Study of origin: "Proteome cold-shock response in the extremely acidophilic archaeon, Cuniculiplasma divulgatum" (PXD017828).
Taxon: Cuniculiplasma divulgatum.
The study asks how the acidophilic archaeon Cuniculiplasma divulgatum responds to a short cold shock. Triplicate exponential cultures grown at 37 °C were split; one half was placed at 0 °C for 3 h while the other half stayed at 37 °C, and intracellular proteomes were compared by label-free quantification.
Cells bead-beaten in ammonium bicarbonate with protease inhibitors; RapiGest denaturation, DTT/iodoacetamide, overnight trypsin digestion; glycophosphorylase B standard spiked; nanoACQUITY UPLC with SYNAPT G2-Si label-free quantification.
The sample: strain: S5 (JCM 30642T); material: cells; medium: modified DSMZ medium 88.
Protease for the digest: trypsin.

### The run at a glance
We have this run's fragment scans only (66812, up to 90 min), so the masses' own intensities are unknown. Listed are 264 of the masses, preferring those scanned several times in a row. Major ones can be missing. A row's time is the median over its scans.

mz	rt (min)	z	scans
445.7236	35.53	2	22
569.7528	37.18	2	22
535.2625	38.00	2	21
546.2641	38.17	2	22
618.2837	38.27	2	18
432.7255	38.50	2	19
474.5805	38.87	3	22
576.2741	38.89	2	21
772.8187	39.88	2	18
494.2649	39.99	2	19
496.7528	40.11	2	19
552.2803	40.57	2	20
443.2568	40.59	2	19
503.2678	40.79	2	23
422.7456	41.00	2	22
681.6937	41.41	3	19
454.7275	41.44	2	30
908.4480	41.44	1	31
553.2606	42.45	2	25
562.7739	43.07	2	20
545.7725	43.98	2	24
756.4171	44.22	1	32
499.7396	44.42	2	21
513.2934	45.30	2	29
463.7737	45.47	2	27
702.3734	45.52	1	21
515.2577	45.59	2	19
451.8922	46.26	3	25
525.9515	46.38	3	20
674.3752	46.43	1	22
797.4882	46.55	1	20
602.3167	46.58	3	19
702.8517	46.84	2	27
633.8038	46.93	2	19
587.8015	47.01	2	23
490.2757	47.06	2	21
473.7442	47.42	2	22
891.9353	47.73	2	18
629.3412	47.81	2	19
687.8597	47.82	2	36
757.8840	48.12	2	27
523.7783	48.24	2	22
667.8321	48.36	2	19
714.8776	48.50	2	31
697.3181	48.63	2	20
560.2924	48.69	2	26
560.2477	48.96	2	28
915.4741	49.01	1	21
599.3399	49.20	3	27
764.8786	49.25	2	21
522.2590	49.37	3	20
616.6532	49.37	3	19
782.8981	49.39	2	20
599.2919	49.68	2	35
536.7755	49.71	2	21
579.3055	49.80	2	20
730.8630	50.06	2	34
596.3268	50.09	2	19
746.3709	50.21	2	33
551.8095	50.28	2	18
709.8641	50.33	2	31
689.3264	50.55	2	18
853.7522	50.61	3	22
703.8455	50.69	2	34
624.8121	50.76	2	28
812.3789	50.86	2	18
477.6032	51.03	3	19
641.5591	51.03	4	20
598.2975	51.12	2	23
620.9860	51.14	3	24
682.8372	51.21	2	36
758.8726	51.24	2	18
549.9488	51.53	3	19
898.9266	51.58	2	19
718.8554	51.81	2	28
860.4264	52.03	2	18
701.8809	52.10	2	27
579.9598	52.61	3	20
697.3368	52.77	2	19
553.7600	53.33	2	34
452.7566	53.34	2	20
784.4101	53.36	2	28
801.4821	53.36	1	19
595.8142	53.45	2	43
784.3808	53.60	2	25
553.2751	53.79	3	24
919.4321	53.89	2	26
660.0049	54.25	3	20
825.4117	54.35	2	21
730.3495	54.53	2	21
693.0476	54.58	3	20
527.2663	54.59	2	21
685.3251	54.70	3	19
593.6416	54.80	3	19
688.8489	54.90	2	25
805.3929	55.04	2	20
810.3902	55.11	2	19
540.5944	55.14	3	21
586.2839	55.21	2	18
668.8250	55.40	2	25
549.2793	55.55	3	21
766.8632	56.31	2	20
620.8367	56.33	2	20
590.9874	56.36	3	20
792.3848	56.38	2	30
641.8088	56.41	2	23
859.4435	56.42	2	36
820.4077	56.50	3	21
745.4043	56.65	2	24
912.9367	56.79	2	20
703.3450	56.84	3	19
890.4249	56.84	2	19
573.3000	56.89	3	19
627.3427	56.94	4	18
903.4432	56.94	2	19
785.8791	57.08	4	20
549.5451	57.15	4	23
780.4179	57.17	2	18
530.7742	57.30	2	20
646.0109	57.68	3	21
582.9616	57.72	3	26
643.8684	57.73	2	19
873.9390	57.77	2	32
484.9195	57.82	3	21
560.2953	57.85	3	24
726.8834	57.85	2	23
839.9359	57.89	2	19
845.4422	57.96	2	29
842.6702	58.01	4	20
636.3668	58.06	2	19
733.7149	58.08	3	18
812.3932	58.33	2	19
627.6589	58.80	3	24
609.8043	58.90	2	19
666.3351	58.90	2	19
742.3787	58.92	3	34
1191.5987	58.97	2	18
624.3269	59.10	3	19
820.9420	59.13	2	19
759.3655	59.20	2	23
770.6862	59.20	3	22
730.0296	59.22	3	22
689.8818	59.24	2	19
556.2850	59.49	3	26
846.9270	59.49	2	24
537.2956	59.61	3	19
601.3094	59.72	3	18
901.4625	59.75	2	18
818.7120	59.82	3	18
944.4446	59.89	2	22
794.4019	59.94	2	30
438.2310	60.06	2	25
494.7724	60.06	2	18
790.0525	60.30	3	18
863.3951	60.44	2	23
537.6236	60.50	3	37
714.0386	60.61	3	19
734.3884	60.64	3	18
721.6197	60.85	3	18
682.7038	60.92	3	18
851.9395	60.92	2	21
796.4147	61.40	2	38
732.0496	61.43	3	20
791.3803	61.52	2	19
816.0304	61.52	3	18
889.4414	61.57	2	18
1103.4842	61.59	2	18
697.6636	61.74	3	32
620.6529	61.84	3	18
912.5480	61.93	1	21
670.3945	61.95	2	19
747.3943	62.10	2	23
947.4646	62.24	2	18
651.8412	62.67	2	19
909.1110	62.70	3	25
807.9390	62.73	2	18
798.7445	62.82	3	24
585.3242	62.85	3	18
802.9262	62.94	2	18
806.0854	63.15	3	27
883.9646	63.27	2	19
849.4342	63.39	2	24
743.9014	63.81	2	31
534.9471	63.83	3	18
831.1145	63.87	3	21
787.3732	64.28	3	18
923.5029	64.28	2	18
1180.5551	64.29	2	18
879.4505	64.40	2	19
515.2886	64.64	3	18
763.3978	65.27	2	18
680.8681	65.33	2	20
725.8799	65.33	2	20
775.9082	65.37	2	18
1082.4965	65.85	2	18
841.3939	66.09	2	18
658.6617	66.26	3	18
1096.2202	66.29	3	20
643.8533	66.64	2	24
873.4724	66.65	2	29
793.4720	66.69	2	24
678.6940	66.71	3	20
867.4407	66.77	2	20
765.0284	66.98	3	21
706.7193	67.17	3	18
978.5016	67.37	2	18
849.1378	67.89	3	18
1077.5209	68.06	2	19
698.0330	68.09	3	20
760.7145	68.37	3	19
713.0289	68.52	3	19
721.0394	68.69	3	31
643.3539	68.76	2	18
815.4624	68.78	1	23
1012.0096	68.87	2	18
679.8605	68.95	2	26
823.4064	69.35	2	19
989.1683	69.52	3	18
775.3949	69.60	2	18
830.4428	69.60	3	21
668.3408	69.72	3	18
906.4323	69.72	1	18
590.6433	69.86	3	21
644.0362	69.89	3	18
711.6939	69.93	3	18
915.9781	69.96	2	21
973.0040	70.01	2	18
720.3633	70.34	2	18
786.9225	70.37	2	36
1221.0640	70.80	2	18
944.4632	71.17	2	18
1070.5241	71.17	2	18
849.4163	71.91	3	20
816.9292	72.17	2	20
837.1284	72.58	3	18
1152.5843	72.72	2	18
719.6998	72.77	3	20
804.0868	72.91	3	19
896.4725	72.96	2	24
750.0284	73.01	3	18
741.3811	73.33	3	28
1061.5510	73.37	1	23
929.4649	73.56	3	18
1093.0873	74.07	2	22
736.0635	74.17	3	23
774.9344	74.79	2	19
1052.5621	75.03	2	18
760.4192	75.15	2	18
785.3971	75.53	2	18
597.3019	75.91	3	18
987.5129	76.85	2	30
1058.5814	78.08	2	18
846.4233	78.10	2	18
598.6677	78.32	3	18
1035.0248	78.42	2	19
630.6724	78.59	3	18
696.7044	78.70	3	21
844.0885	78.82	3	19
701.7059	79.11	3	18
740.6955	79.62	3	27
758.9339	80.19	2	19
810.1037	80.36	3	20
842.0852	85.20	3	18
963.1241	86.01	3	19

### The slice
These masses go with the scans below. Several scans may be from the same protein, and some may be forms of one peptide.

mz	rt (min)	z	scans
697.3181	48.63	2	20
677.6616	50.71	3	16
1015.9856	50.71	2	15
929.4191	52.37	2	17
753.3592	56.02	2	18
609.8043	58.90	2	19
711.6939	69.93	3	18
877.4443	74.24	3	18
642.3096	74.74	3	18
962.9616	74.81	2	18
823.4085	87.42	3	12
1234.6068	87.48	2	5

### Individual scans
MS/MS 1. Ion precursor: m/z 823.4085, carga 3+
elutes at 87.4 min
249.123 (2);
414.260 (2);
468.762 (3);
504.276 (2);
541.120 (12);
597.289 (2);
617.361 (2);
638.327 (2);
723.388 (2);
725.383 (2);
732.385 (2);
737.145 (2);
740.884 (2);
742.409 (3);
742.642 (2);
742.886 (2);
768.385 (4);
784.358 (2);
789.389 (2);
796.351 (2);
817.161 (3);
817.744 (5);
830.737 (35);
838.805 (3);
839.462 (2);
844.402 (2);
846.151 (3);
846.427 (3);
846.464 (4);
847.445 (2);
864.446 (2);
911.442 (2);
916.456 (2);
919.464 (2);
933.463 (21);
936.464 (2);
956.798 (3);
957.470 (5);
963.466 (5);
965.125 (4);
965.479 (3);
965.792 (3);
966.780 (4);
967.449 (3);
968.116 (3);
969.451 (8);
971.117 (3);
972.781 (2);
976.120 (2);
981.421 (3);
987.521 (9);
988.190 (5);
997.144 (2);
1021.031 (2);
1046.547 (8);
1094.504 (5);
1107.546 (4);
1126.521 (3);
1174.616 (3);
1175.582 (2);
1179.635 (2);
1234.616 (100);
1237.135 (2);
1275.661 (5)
Possible sequences:
1. EFSSSSELNIVTQISNDLSELR 90%
Fragment ions: 1234.62 is p^2+, 933.46 is y8, 1046.55 is y9, 1094.50 is b10, 1275.66 is y11, 817.74 is p-NH3^3+, 1174.62 is y10, 846.43 is y7, 981.42 is b9, 732.39 is y6, 638.33 is y11^2+, 504.28 is y4, 249.12 is a2, 617.36 is y5

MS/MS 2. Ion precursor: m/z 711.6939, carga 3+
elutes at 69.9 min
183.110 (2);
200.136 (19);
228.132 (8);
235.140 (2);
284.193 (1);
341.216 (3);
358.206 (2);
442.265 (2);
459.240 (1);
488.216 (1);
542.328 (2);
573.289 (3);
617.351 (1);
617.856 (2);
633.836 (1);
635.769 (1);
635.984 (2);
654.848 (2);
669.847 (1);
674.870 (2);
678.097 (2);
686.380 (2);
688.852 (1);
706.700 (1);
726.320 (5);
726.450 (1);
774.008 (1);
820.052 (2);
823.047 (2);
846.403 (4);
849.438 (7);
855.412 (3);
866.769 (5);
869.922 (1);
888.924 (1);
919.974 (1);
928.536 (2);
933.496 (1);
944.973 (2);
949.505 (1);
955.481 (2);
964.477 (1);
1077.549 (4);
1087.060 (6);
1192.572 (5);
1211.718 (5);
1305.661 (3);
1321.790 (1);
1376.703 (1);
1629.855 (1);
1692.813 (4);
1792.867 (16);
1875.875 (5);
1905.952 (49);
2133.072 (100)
Possible sequences:
1. NILTSNNALDEVYLNFHR 99%
Fragment ions: 2133.07 is p, 1905.95 is y16, 200.14 is a2, 1792.87 is y15, 228.13 is b2, 849.44 is y6, 1192.57 is y9, 1077.55 is y8, 846.40 is y14^2+, 341.22 is b3, 1305.66 is y10, 573.29 is y4, 944.97 is y16-NH3^2+, 686.38 is y5, 635.98 is y16^3+, 442.27 is b4, 688.85 is y11^2+, 459.24 is y3, 1376.70 is y11

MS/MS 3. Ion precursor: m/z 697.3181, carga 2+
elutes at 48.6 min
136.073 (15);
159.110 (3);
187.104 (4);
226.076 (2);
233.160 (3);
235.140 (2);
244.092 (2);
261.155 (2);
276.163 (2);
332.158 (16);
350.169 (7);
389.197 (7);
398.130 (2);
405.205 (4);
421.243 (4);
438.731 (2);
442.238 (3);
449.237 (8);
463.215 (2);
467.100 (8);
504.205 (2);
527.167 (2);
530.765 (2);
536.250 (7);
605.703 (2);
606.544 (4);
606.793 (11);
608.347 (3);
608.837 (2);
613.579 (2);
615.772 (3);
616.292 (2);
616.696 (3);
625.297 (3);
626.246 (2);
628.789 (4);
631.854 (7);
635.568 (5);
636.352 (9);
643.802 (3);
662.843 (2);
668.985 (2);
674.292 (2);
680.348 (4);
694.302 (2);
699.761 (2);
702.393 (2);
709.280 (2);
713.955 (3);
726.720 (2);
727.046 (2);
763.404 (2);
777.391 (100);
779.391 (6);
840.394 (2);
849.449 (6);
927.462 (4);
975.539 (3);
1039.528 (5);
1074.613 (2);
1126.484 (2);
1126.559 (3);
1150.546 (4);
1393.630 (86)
Possible sequences:
1. ENGDESILMETR 90%
Fragment ions: 1393.63 is p, 536.25 is y4, 849.45 is y7, 1150.55 is y10, 405.21 is y3, 276.16 is y2, 244.09 is b2, 398.13 is b4-H2O, 527.17 is b5-H2O

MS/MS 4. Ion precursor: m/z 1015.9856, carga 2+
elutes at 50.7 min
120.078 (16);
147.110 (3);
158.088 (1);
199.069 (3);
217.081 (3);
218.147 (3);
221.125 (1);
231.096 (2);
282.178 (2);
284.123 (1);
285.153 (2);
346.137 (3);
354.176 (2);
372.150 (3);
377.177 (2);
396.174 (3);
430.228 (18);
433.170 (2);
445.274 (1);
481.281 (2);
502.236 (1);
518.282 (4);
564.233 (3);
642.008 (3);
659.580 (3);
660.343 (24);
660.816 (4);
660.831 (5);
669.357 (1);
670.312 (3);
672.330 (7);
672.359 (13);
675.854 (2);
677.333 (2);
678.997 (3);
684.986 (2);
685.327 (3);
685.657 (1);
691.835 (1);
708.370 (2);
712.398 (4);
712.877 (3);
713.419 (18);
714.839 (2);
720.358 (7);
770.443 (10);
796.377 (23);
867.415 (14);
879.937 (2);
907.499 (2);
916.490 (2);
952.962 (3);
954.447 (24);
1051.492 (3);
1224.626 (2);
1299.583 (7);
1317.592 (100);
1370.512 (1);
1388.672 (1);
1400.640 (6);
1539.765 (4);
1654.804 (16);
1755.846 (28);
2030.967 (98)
Possible sequences:
1. GAFTDDSLESTHPIEANVK 99%
Fragment ions: 2030.97 is p, 1755.85 is y16, 660.34 is y12-H2O^2+, 1654.80 is y15, 770.44 is y7, 1539.77 is y14, 147.11 is y1, 712.88 is y13^2+, 1224.63 is y11, 907.50 is y8, 377.18 is b4, 669.36 is y12^2+

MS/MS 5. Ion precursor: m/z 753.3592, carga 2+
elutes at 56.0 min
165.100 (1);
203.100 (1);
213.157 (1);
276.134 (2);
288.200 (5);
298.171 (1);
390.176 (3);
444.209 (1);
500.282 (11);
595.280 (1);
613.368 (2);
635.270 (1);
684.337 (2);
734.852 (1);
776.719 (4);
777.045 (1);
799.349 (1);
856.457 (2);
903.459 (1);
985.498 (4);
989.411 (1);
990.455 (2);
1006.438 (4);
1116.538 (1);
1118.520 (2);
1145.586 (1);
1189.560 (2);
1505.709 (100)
Possible sequences:
1. FQNMENEIPDIR 99%
Fragment ions: 1505.71 is p, 500.28 is y4, 288.20 is y2, 1006.44 is b8, 985.50 is y8, 390.18 is b3, 276.13 is b2, 856.46 is y7, 613.37 is y5, 1116.54 is y9, 989.41 is b8-NH3

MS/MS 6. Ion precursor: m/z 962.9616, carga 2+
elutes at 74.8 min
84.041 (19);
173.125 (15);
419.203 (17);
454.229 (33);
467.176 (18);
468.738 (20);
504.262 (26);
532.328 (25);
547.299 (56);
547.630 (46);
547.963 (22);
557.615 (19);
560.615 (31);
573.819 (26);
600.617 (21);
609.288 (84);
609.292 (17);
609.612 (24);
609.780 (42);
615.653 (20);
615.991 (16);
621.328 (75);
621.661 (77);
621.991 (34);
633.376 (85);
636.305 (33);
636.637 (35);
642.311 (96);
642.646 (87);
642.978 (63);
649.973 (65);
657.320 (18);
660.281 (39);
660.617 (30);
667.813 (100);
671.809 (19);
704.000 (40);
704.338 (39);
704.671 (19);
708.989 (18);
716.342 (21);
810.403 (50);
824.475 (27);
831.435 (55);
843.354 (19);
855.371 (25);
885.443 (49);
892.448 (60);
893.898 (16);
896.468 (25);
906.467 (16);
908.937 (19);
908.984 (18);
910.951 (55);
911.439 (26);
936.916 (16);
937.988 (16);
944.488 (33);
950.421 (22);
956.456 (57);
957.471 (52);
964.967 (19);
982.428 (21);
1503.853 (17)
Possible sequences:
1. EPEEIEQIFDQISYGK 90%
Fragment ions: 957.47 is y8, 810.40 is y7, 454.23 is y4, 855.37 is b7, 467.18 is b4-H2O

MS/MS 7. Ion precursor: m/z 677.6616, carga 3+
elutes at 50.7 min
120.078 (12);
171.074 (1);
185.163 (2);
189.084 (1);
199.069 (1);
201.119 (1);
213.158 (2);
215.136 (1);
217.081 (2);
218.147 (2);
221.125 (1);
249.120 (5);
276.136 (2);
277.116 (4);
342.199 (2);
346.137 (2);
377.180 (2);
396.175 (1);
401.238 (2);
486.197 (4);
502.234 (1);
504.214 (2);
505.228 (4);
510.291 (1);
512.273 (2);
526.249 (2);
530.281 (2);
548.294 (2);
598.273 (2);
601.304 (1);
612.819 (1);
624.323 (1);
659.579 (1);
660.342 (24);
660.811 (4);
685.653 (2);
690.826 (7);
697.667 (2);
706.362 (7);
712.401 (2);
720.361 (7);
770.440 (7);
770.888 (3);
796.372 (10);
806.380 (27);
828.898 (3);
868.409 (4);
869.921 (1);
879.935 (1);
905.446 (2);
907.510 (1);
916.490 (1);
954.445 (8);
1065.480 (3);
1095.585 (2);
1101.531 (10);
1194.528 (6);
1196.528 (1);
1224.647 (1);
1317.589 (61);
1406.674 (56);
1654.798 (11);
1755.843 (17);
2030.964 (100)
Same neutral mass as scan 4, in a different charge state and at about the same time. Shared peaks include scan 4's b4, y7, y8, y15 and y16.
Possible sequences:
1. GAFTDDSLESTHPIEANVK 90%
Fragment ions: 2030.96 is p, 660.34 is y12-H2O^2+, 1755.84 is y16, 1654.80 is y15, 770.44 is y7, 377.18 is b4, 276.14 is b3, 1095.59 is y10, 548.29 is y10^2+, 869.92 is y16-NH3^2+, 907.51 is y8, 612.82 is y11^2+

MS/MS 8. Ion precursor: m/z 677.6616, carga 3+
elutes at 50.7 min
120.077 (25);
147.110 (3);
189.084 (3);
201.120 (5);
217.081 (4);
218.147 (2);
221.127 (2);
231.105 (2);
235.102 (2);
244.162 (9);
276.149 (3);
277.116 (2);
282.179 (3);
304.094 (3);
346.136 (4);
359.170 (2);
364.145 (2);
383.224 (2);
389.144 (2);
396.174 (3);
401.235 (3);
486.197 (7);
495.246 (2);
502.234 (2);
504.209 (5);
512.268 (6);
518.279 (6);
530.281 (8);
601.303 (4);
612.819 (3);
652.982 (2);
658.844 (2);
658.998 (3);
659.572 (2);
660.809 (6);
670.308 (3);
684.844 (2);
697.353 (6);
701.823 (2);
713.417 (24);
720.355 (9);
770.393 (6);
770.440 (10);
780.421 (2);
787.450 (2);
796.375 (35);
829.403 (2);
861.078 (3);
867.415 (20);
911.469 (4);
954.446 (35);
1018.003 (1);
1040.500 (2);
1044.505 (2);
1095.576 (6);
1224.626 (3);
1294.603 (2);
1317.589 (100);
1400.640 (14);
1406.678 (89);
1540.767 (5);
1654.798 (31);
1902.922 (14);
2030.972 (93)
Same precursor as scan 7 and at about the same time. The peaks in common include scan 7's y7, y10, y11^2+ and y15.
Possible sequences:
1. GAFTDDSLESTHPIEANVK 90%
Fragment ions: 2030.97 is p, 1654.80 is y15, 1902.92 is y17, 770.44 is y7, 770.39 is y14^2+, 1095.58 is y10, 1224.63 is y11, 612.82 is y11^2+, 359.17 is b4-H2O

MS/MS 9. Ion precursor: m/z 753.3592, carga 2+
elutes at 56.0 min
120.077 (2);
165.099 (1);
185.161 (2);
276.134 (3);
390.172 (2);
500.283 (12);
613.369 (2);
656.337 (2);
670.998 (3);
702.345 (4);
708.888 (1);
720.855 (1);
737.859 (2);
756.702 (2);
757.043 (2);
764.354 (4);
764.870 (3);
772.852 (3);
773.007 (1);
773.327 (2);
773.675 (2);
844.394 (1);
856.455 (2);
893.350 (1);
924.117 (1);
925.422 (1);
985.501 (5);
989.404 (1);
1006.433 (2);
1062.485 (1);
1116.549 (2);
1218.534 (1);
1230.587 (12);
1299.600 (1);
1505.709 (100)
The same precursor as scan 5 and at about the same time. Shared peaks include scan 5's b2, b3, b8, y4, y5, y7, y8 and y9.
Possible sequences:
1. FQNMENEIPDIR 99%
Fragment ions: 1505.71 is p, 500.28 is y4, 1230.59 is y10, 985.50 is y8, 276.13 is b2, 390.17 is b3, 856.46 is y7, 1006.43 is b8, 613.37 is y5, 1116.55 is y9, 1218.53 is b10, 989.40 is b8-NH3, 893.35 is b7

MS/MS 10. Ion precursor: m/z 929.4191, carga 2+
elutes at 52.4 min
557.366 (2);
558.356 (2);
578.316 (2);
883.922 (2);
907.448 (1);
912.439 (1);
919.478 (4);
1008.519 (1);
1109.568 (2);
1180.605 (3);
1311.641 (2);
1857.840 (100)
Possible sequences:
1. ASDGSEMATTQFESIGAR 90%
Fragment ions: 1857.84 is p, 1180.61 is y11, 1109.57 is y10, 1311.64 is y12, 1008.52 is y9

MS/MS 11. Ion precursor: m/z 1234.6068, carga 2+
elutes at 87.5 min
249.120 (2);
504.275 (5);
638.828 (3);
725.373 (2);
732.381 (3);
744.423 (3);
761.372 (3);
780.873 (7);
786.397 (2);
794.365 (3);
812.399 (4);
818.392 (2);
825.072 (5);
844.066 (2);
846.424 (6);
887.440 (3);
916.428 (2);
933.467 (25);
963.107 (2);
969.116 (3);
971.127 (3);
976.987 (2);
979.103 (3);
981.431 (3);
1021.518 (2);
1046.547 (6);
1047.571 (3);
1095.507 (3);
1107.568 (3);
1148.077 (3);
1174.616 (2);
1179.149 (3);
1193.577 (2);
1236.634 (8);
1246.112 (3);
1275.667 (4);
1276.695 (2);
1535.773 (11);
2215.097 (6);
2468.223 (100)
The same neutral mass as scan 1, at another charge and at about the same time. The peaks in common include scan 1's b9, y4, y6, y7, y8, y9, y10 and y11.
Possible sequences:
1. EFSSSSELNIVTQISNDLSELR 90%
Fragment ions: 2468.22 is p, 933.47 is y8, 1535.77 is b14, 846.42 is y7, 1046.55 is y9, 504.28 is y4, 1275.67 is y11, 981.43 is b9, 732.38 is y6, 744.42 is y13^2+, 249.12 is a2, 1174.62 is y10, 1193.58 is b11, 916.43 is y8-NH3

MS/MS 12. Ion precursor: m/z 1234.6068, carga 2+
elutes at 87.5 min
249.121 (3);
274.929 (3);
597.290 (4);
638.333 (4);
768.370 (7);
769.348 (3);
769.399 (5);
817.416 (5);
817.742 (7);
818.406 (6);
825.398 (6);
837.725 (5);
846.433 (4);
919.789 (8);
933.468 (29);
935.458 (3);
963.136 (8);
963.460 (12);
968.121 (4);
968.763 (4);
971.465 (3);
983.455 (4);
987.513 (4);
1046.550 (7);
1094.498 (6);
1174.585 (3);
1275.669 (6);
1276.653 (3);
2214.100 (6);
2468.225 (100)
The same precursor as scan 11 and at about the same time. The peaks in common include that scan's y7, y8, y9 and y11.
Possible sequences:
1. EFSSSSELNIVTQISNDLSELR 90%
Fragment ions: 2468.23 is p, 933.47 is y8, 1046.55 is y9, 1275.67 is y11, 1094.50 is b10, 846.43 is y7, 638.33 is y11^2+, 249.12 is a2

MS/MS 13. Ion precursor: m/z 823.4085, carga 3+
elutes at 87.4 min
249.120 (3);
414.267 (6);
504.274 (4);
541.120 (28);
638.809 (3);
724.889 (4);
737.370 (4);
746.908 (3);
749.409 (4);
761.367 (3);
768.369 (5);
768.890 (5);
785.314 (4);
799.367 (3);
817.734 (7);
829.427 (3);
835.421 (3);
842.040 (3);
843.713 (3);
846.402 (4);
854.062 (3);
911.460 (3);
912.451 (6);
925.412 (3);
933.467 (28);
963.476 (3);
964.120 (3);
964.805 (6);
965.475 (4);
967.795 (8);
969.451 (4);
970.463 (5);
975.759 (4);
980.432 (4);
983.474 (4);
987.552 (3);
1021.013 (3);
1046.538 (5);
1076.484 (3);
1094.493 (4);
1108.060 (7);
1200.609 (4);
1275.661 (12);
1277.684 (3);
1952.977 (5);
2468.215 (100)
The same precursor as scan 1 and at about the same time. Shared peaks include scan 1's b10, y4, y8, y9 and y11.
Possible sequences:
1. EFSSSSELNIVTQISNDLSELR 60%
Fragment ions: 2468.22 is p, 933.47 is y8, 1275.66 is y11, 817.73 is p-NH3^3+, 1046.54 is y9, 504.27 is y4, 1094.49 is b10, 249.12 is a2, 1076.48 is b10-H2O

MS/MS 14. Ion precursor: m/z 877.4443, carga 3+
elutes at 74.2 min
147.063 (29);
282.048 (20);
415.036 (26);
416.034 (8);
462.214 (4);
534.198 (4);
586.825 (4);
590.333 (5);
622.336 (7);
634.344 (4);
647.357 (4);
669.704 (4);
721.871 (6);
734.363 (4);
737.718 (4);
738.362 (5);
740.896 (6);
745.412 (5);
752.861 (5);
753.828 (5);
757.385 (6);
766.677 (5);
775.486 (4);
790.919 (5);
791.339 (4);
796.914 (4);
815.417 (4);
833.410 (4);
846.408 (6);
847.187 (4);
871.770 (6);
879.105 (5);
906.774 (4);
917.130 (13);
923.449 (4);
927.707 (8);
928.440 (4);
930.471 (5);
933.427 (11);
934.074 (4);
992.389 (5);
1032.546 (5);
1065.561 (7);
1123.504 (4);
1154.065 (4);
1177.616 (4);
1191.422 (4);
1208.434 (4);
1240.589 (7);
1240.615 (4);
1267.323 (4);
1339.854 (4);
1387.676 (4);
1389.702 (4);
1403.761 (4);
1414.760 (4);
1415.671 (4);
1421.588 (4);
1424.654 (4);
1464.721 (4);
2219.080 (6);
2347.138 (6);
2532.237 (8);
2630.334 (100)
Possible sequences:
1. LIVAAGHIPGENAFNSMYGLIEEGK 90%
Fragment ions: 2630.33 is p, 1240.59 is y11, 622.34 is b13^2+, 871.77 is p-NH3^3+, 745.41 is y7, 928.44 is y17^2+, 1387.68 is y12, 586.83 is b12^2+, 462.21 is y4, 775.49 is b8

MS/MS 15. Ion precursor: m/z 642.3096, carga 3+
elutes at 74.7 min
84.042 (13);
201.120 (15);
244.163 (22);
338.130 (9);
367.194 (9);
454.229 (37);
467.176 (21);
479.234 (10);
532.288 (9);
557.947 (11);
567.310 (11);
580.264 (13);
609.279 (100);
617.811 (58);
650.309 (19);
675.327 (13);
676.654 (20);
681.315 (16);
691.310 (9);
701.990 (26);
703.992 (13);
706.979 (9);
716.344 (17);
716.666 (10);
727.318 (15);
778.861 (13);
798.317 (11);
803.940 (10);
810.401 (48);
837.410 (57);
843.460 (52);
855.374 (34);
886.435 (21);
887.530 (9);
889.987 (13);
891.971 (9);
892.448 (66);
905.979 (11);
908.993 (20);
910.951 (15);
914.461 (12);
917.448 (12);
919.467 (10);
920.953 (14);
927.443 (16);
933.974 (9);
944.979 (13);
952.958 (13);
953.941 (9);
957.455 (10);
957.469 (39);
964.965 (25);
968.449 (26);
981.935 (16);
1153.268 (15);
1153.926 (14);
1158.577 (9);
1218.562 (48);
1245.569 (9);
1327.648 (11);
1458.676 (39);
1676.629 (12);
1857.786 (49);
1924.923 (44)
The same neutral mass as scan 6, at another charge and at about the same time. Recurring here: that scan's b7, y4, y7 and y8.
Possible sequences:
1. EPEEIEQIFDQISYGK 99%
Fragment ions: 810.40 is y7, 1924.92 is p, 957.47 is y8, 454.23 is y4, 855.37 is b7, 968.45 is b8, 467.18 is b4-H2O, 727.32 is b6, 580.26 is b5-H2O, 1327.65 is y11, 567.31 is y5, 479.23 is y8^2+, 367.19 is y3, 338.13 is b3-H2O

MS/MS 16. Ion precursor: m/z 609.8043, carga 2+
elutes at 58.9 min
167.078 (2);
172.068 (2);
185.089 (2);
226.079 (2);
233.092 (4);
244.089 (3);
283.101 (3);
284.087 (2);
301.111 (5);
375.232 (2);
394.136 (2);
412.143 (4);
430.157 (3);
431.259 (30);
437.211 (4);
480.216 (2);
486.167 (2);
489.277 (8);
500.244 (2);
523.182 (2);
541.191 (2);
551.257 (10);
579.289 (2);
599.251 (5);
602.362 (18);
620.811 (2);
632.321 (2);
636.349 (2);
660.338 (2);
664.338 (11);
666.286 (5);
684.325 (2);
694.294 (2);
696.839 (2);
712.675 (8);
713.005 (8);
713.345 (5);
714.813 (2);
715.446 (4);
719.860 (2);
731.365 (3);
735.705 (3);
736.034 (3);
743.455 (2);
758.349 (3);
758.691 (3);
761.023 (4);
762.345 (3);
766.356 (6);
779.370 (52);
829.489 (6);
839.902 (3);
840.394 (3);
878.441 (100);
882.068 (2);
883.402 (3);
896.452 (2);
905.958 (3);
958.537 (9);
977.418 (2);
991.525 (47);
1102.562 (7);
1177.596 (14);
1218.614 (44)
Possible sequences:
1. EMENLLNSIR 90%
Fragment ions: 1218.61 is p, 602.36 is y5, 958.54 is y8, 489.28 is y4, 829.49 is y7, 599.25 is b5-H2O, 715.45 is y6, 233.09 is a2, 486.17 is b4-H2O, 375.23 is y3

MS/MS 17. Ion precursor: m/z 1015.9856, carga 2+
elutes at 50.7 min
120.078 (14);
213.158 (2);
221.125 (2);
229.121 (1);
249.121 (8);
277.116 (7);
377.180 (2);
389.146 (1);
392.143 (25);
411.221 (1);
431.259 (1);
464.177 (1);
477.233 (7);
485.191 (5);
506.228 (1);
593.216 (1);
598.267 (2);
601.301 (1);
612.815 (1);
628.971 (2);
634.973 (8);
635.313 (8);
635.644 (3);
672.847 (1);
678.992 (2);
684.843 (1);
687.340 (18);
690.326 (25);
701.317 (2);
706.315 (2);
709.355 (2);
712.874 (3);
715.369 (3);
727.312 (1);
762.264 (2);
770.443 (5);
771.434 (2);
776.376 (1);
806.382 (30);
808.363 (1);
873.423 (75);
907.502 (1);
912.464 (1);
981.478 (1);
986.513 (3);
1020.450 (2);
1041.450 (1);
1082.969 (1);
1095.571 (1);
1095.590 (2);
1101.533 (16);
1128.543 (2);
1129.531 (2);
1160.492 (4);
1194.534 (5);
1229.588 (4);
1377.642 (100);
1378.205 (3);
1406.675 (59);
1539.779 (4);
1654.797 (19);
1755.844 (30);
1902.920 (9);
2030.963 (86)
The same precursor as scan 4 and at about the same time. Shared peaks include scan 4's b4, y7, y8, y13^2+, y14, y15 and y16.
Possible sequences:
1. GAFTDDSLESTHPIEANVK 90%
Fragment ions: 2030.96 is p, 1755.84 is y16, 1654.80 is y15, 1902.92 is y17, 770.44 is y7, 1539.78 is y14, 712.87 is y13^2+, 377.18 is b4, 431.26 is y4, 612.82 is y11^2+, 907.50 is y8, 1095.57 is y10

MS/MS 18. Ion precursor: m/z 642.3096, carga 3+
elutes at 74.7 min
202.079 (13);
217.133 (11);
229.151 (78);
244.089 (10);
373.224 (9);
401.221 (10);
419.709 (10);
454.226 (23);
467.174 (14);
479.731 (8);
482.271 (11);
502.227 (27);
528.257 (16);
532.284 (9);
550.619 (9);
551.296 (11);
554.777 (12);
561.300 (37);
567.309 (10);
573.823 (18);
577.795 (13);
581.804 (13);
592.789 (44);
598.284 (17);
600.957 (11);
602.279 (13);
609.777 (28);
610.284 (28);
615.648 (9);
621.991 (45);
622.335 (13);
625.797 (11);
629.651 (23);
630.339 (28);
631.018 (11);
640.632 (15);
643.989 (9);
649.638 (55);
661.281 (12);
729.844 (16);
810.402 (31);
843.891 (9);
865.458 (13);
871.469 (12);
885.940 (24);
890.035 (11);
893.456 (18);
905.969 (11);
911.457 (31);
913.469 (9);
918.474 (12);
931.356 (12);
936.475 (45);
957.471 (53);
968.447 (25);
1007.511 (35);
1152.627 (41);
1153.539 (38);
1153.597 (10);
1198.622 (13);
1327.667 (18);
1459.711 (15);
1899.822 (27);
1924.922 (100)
Same precursor as scan 15 and at about the same time. Shared peaks include that scan's b8, y4, y5, y7, y8 and y11.
Possible sequences:
1. EPEEIEQIFDQISYGK 90%
Fragment ions: 1924.92 is p, 957.47 is y8, 810.40 is y7, 968.45 is b8, 454.23 is y4, 1327.67 is y11, 467.17 is b4-H2O, 1198.62 is y10, 567.31 is y5

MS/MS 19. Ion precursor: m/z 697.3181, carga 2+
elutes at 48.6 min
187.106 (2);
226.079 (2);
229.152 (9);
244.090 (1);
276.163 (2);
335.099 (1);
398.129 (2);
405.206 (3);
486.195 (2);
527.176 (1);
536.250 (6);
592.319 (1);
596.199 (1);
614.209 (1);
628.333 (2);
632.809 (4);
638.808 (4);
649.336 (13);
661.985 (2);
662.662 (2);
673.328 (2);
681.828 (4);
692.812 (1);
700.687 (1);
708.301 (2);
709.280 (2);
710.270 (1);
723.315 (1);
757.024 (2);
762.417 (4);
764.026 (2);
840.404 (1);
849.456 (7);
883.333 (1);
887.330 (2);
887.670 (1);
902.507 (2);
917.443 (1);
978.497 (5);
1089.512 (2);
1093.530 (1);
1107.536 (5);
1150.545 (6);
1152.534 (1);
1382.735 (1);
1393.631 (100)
The same precursor as scan 3 and at about the same time. Recurring here: scan 3's b2, y2, y3, y4, y7 and y10.
Possible sequences:
1. ENGDESILMETR 99%
Fragment ions: 1393.63 is p, 649.34 is y5, 849.46 is y7, 536.25 is y4, 1150.55 is y10, 978.50 is y8, 762.42 is y6, 405.21 is y3, 276.16 is y2, 226.08 is b2-H2O, 398.13 is b4-H2O, 244.09 is b2, 1093.53 is y9, 614.21 is b6-H2O, 527.18 is b5-H2O

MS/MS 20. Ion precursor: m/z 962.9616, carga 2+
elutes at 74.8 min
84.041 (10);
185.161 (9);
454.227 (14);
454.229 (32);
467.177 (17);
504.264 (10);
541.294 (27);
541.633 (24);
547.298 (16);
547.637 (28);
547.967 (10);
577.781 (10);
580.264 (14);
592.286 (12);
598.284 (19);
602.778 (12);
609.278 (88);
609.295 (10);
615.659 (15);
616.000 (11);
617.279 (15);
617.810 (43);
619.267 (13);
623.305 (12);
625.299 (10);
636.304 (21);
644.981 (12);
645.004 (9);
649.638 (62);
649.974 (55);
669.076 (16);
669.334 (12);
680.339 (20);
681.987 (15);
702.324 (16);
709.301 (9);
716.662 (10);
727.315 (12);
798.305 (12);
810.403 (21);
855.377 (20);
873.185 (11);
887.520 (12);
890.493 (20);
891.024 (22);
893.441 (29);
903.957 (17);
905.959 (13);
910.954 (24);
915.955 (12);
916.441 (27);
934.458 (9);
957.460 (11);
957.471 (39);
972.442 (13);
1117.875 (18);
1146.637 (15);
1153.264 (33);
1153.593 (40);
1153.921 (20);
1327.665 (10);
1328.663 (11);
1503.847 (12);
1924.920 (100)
The same precursor as scan 6 and at about the same time. Shared peaks include scan 6's b7, y4, y7 and y8.
Possible sequences:
1. EPEEIEQIFDQISYGK 90%
Fragment ions: 1924.92 is p, 957.47 is y8, 454.23 is y4, 810.40 is y7, 855.38 is b7, 467.18 is b4-H2O, 580.26 is b5-H2O, 727.32 is b6, 1328.66 is y11 13C, 1327.67 is y11, 709.30 is b6-H2O

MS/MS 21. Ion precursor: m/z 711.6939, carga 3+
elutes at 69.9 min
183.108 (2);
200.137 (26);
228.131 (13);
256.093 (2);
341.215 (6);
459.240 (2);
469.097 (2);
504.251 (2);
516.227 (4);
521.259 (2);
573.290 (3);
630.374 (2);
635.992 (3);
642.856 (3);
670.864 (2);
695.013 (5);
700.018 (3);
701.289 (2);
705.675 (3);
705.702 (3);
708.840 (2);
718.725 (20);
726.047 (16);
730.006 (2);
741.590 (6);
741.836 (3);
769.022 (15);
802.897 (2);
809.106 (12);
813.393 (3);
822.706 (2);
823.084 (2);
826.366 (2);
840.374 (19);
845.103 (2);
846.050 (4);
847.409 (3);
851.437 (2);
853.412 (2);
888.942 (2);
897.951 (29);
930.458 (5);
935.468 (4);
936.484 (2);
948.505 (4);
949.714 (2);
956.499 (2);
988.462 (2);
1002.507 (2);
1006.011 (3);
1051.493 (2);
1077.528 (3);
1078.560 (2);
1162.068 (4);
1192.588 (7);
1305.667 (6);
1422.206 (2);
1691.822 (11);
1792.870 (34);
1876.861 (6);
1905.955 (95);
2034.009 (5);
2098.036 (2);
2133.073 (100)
The same precursor as scan 2 and at about the same time. Shared peaks include scan 2's y3, y4, y8, y9, y10, y15, y16 and y16^3+.
Possible sequences:
1. NILTSNNALDEVYLNFHR 99%
Fragment ions: 2133.07 is p, 1905.96 is y16, 1792.87 is y15, 200.14 is a2, 228.13 is b2, 1691.82 is y14, 1192.59 is y9, 341.22 is b3, 1305.67 is y10, 948.51 is y7, 1077.53 is y8, 705.70 is p-H2O^3+, 573.29 is y4, 635.99 is y16^3+, 802.90 is y13^2+, 459.24 is y3

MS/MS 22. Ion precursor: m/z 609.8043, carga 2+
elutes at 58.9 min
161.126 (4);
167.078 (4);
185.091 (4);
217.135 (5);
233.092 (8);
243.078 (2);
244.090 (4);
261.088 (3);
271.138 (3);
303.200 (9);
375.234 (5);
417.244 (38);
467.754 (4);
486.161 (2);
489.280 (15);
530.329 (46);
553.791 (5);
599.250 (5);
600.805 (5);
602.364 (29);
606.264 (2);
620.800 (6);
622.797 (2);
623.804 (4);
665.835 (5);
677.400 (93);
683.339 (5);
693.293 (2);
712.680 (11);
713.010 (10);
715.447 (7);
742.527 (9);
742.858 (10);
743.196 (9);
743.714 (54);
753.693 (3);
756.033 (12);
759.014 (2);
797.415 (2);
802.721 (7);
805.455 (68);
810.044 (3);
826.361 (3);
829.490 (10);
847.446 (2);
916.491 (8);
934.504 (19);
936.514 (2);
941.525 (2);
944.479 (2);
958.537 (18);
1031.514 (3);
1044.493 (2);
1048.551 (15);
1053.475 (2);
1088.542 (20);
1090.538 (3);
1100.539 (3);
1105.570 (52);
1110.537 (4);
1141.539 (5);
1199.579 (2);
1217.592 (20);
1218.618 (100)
The same precursor as scan 16 and at about the same time. The peaks in common include scan 16's y3, y4, y5, y6, y7 and y8.
Possible sequences:
1. EMENLLNSIR 90%
Fragment ions: 1218.62 is p, 602.36 is y5, 958.54 is y8, 489.28 is y4, 829.49 is y7, 233.09 is a2, 715.45 is y6, 375.23 is y3, 600.81 is p-H2O^2+, 599.25 is b5-H2O, 261.09 is b2, 486.16 is b4-H2O, 1044.49 is b9, 243.08 is b2-H2O

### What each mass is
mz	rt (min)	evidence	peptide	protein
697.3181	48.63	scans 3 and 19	ENGDESILMETR	Aminopeptidase (A0A1N5WUX8)
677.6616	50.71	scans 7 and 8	GAFTDDSLESTHPIEANVK	Aminopeptidase (A0A1N5WUX8)
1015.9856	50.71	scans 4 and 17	GAFTDDSLESTHPIEANVK	Aminopeptidase (A0A1N5WUX8)
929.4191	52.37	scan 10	ASDGSEMATTQFESIGAR	Aminopeptidase (A0A1N5WUX8)
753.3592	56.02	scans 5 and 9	FQNMENEIPDIR	Aminopeptidase (A0A1N5WUX8)
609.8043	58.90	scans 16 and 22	EMENLLNSIR	Aminopeptidase (A0A1N5WUX8)
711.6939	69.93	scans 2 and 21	NILTSNNALDEVYLNFHR	Aminopeptidase (A0A1N5WUX8)
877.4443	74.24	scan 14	LIVAAGHIPGENAFNSMYGLIEEGK	Aminopeptidase (A0A1N5WUX8)
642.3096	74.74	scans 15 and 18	EPEEIEQIFDQISYGK	Aminopeptidase (A0A1N5WUX8)
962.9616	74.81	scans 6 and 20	EPEEIEQIFDQISYGK	Aminopeptidase (A0A1N5WUX8)
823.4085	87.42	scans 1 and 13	EFSSSSELNIVTQISNDLSELR	Aminopeptidase (A0A1N5WUX8)
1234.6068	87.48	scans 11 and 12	EFSSSSELNIVTQISNDLSELR	Aminopeptidase (A0A1N5WUX8)

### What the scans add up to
- Scans 1, 2, 3, 4, 5, 6, 7, 8, 9, 10, 11, 12, 14, 15, 16, 17, 18, 19, 20, 21 and 22: 9 peptides of Aminopeptidase (CSP5_2000, A0A1N5WUX8). These scans cover residues 96-113, 329-363, 465-476, 547-586, 628-639, 672-696 and 758-767 of its 795 residues. Scan 13 may belong here too.